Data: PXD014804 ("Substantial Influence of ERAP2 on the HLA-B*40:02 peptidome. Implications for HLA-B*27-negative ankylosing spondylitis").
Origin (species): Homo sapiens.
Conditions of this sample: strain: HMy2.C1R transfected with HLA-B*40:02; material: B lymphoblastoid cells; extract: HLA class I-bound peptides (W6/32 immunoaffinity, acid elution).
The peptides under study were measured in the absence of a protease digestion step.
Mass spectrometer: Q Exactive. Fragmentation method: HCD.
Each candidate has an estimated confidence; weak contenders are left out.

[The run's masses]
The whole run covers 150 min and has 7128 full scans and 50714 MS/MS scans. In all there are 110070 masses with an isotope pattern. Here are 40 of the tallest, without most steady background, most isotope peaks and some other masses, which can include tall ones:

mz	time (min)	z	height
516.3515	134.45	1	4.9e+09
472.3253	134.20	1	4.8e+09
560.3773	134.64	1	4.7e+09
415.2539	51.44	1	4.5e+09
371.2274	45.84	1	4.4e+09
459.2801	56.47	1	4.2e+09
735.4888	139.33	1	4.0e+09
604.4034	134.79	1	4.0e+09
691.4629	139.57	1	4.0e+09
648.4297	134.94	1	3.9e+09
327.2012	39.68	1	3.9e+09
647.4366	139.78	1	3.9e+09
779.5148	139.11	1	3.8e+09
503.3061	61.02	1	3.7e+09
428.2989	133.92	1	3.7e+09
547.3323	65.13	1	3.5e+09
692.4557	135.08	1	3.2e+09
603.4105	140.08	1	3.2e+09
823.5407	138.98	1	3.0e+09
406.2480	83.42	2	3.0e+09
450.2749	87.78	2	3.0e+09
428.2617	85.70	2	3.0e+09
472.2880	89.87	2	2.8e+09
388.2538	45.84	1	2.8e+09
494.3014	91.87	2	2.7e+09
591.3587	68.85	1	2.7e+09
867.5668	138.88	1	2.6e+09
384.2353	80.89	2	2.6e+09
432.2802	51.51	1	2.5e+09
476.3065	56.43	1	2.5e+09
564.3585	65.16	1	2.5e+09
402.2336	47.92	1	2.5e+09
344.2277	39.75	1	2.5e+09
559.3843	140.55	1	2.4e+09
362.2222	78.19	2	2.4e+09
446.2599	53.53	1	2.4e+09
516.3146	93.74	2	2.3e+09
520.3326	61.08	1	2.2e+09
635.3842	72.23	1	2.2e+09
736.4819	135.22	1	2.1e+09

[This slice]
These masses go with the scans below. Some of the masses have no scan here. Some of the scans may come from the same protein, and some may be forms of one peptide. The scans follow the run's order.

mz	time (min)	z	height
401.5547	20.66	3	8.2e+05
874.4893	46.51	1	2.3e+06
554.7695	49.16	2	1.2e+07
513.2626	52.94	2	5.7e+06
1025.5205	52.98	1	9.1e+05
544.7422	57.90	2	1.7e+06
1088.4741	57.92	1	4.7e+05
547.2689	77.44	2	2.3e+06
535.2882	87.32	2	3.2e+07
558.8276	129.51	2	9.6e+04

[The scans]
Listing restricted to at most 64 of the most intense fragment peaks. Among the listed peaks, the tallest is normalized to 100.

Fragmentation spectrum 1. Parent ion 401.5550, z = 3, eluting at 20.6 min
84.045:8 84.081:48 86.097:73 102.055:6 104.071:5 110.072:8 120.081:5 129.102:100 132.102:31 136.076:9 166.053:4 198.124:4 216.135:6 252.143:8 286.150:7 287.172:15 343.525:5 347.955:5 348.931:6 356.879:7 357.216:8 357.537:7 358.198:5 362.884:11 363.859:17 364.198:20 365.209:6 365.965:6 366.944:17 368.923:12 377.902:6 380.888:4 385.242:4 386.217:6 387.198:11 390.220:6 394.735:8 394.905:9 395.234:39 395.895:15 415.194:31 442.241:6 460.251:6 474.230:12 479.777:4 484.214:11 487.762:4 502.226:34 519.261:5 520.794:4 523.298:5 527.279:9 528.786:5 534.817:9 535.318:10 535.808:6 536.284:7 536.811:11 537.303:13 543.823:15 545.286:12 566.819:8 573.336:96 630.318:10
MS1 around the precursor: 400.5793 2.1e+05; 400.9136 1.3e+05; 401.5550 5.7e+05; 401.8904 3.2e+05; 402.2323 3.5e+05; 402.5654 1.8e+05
First choice: REESKPRTSL - 99%
Peak assignments: y5 at 573.34, L/I immonium at 86.10, K-17 immonium at 84.08, b4 at 502.23, b3 at 415.19, y1 at 132.10, y5^2 at 287.17, a4 at 474.23, b4-18 at 484.21, a3 at 387.20, b5 at 630.32, b9-18^2 at 527.28, y7^2 at 394.74, E-18 immonium at 84.05, b2 at 286.15, b9^2 at 536.28, E immonium at 102.06, y7-17^2 at 386.22, b7^2 at 442.24

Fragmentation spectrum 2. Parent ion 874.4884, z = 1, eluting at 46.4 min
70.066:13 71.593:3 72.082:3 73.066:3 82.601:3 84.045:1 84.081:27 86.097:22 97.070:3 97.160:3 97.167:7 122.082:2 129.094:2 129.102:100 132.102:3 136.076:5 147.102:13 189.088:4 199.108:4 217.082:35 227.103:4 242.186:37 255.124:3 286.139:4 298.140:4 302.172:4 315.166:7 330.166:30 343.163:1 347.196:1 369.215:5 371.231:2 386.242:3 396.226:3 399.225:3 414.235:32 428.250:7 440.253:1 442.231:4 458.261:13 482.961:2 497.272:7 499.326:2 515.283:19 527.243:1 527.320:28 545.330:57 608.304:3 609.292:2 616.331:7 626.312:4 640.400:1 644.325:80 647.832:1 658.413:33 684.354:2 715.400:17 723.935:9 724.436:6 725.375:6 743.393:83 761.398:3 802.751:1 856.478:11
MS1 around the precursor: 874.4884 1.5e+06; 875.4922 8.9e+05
First choice: SEIKGEVL - 99%
Peak assignments: b7 at 743.39, b6 at 644.33, y5 at 545.33, int. IK at 242.19, b2 at 217.08, y6 at 658.41, int. KGEV at 414.24, b3 at 330.17, y5-18 at 527.32, K-17 immonium at 84.08, L/I immonium at 86.10, b5 at 515.28, a7 at 715.40, b4 at 458.26, parent-18 at 856.48, int. EIKG at 428.25, a6 at 616.33, b5-18 at 497.27, int. KGE at 315.17, int. GEV at 286.14, a3 at 302.17, b6-18 at 626.31, a2 at 189.09, V immonium at 72.08, y1 at 132.10, y4-18 at 399.23, int. EIK at 371.23, E-18 immonium at 84.05, b4-18 at 440.25, y6-18 at 640.40

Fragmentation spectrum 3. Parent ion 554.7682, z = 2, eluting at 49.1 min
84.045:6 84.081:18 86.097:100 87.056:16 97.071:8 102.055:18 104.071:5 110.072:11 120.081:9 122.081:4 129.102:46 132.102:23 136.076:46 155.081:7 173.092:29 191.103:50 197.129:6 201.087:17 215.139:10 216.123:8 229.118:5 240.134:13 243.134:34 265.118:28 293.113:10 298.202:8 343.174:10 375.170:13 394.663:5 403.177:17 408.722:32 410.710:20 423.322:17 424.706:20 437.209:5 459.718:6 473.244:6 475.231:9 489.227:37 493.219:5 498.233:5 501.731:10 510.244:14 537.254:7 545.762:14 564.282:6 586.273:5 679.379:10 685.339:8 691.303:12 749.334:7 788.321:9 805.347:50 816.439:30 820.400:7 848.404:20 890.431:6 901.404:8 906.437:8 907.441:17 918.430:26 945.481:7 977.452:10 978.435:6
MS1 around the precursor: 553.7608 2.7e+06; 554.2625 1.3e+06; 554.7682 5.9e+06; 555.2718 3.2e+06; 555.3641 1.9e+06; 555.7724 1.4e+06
First choice: KEGDFNNLTA - 90%
Peak assignments: L/I immonium at 86.10, y2 at 191.10, b7 at 805.35, y2-18 at 173.09, b8 at 918.43, K-17 immonium at 84.08, E immonium at 102.06, b7^2 at 403.18, N immonium at 87.06, parent-18^2 at 545.76, b9^2 at 510.24, b2-18 at 240.13, b6 at 691.30, b9-17^2 at 501.73, F immonium at 120.08, b7-17 at 788.32, b8-17 at 901.40, E-18 immonium at 84.05, a8 at 890.43, b8^2 at 459.72, b7-17^2 at 394.66

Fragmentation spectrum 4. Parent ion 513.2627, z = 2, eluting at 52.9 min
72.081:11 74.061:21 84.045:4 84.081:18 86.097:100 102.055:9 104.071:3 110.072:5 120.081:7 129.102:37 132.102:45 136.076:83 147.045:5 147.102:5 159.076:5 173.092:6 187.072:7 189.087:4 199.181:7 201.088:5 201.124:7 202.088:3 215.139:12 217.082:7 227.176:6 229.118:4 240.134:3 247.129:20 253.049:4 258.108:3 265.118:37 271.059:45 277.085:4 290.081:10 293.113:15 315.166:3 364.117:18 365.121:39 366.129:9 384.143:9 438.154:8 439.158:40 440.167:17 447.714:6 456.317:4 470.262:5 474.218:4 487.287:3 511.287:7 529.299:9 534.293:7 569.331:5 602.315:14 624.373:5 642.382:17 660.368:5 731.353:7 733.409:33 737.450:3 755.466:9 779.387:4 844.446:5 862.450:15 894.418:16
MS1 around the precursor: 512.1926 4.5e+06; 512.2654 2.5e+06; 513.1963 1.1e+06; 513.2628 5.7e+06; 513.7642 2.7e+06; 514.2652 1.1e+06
First choice: YEKLGSTDL - 99%
Peak assignments: L/I immonium at 86.10, Y immonium at 136.08, y1 at 132.10, a2 at 265.12, y7 at 733.41, T immonium at 74.06, y2 at 247.13, K-17 immonium at 84.08, b8 at 894.42, y8 at 862.45, b2 at 293.11, E immonium at 102.06, int. TD at 217.08, b4 at 534.29, b8^2 at 447.71, y8-18 at 844.45, b7 at 779.39, y2-18 at 229.12, E-18 immonium at 84.05, int. ST at 189.09, y5-18 at 474.22

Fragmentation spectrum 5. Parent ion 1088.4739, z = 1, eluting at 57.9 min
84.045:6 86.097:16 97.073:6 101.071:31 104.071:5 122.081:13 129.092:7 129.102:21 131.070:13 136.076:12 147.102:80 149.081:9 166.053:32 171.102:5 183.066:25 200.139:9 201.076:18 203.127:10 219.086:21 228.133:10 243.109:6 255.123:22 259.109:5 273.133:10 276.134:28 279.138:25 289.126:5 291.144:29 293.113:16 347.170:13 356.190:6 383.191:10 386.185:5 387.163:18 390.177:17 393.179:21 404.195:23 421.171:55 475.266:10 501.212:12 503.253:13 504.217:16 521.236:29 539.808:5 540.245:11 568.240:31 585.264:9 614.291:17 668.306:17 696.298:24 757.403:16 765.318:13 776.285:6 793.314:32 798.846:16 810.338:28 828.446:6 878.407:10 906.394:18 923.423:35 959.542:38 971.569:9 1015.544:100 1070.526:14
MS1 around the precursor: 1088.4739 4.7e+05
First choice: YEQFQNIM[+15.9949] - 99%
Peak assignments: b3 at 421.17, b7 at 923.42, b6-17 at 793.31, y1 at 166.05, b4 at 568.24, Q immonium at 101.07, y4 at 521.24, b6 at 810.34, y2 at 279.14, b5 at 696.30, int. QFQ at 404.20, y3 at 393.18, b7-17 at 906.39, y5 at 668.31, int. FQN at 390.18, b2 at 293.11, L/I immonium at 86.10, y4-17 at 504.22, Y immonium at 136.08, a4 at 540.25, int. QNI at 356.19, E-18 immonium at 84.05

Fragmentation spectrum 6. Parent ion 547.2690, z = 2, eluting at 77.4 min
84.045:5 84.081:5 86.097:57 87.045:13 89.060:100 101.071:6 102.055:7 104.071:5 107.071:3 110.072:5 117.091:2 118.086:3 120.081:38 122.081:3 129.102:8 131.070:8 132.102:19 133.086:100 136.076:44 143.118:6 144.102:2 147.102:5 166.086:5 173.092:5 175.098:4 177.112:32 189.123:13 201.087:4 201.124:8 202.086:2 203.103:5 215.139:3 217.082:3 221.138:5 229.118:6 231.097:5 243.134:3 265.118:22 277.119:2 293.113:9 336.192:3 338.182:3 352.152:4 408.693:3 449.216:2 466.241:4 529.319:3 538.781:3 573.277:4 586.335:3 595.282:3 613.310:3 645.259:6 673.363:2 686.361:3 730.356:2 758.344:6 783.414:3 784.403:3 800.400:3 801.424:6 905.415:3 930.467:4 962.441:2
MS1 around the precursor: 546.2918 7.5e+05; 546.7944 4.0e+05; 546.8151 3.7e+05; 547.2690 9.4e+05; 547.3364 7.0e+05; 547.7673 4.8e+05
First choice: YEQSHIFGL - 99%
Peak assignments: L/I immonium at 86.10, Y immonium at 136.08, F immonium at 120.08, a2 at 265.12, y1 at 132.10, y2 at 189.12, b2 at 293.11, E immonium at 102.06, b6 at 758.34, b5 at 645.26, y7 at 801.42, Q immonium at 101.07, E-18 immonium at 84.05, H immonium at 110.07, int. QSHI at 466.24, y8 at 930.47, y7-17 at 784.40, b7 at 905.42, y5 at 586.34, int. SHI at 338.18, y7-18 at 783.41, y3 at 336.19, a6 at 730.36, y6 at 673.36, b8 at 962.44

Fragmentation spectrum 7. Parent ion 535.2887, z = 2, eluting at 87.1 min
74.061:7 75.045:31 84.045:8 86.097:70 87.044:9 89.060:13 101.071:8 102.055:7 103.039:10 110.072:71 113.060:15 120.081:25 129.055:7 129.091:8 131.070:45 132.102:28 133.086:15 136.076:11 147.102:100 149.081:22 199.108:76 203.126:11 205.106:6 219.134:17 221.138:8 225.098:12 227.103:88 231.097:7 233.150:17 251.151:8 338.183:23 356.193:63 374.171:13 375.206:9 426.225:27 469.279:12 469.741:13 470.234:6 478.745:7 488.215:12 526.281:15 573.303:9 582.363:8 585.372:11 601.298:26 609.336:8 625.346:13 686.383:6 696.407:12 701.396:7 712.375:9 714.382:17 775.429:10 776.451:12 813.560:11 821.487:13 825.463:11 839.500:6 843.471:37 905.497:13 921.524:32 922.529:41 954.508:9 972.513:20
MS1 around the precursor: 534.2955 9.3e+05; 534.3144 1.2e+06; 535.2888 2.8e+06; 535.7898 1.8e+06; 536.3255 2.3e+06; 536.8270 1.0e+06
First choice: PEFNLIHSL - 99%
Peak assignments: b2 at 227.10, a2 at 199.11, H immonium at 110.07, L/I immonium at 86.10, y3 at 356.19, y7 at 843.47, y1 at 132.10, b7^2 at 426.23, b5 at 601.30, F immonium at 120.08, y3-18 at 338.18, y8 at 972.51, b6 at 714.38, y2 at 219.13, parent-18^2 at 526.28, b8^2 at 469.74, b3 at 374.17, y4 at 469.28, y6 at 696.41, b4 at 488.22, int. HS at 225.10, y7-18 at 825.46, y8-18 at 954.51, a5 at 573.30, E-18 immonium at 84.05, int. IH at 251.15, y5 at 582.36, E immonium at 102.06, a6 at 686.38

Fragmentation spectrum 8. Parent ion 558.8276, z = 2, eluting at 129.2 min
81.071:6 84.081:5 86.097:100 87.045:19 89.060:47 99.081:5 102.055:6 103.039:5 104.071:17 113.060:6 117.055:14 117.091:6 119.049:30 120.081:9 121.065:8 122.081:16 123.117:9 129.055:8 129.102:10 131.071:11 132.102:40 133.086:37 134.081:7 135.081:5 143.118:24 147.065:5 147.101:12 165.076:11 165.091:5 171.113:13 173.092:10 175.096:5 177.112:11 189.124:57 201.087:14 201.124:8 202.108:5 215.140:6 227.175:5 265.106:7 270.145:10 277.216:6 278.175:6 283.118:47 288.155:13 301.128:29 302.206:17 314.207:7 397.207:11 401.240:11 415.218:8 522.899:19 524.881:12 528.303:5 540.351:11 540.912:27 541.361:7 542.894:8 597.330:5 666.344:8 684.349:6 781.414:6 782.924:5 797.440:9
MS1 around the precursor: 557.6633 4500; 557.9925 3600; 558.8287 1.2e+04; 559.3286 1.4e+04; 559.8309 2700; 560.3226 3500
First choice: AETLLSSLLGL - 99%
Peak assignments: L/I immonium at 86.10, y2 at 189.12, y1 at 132.10, y3 at 302.21, b2 at 201.09, int. LSS at 288.16, y2-18 at 171.11, b4-18 at 397.21, int. LLSS at 401.24, a2 at 173.09, int. LSS-18 at 270.15, b8-18 at 797.44, b4 at 415.22, int. LLS at 314.21, E immonium at 102.06, b6-18 at 597.33, b5 at 528.30

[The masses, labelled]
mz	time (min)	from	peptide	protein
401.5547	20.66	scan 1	REESKPRTSL	BCAS1
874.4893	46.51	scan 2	SEIKGEVL	OS9
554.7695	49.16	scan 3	KEGDFNNLTA	PWP2
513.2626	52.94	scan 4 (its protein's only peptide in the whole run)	YEKLGSTDL	ATP13A1 (rests on one peptide)
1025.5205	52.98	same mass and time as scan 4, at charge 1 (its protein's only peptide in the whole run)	YEKLGSTDL	ATP13A1 (rests on one peptide)
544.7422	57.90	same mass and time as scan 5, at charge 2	YEQFQNIM[+15.9949]	SRP54
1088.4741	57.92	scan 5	YEQFQNIM[+15.9949]	SRP54
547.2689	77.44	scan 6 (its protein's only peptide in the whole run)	YEQSHIFGL	TBC1D32 (rests on one peptide)
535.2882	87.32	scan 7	PEFNLIHSL	PWP2
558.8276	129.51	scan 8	AETLLSSLLGL	OS9

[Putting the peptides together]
- Scans 2 and 8: 2 peptides of Protein OS-9 (OS9, Q13438). These scans cover residues 3-13 and 136-143 of its 667 residues.
- Scans 3 and 7: 2 peptides of Periodic tryptophan protein 2 homolog (PWP2, Q15269). These scans cover residues 284-293 and 318-326 of its 919 residues.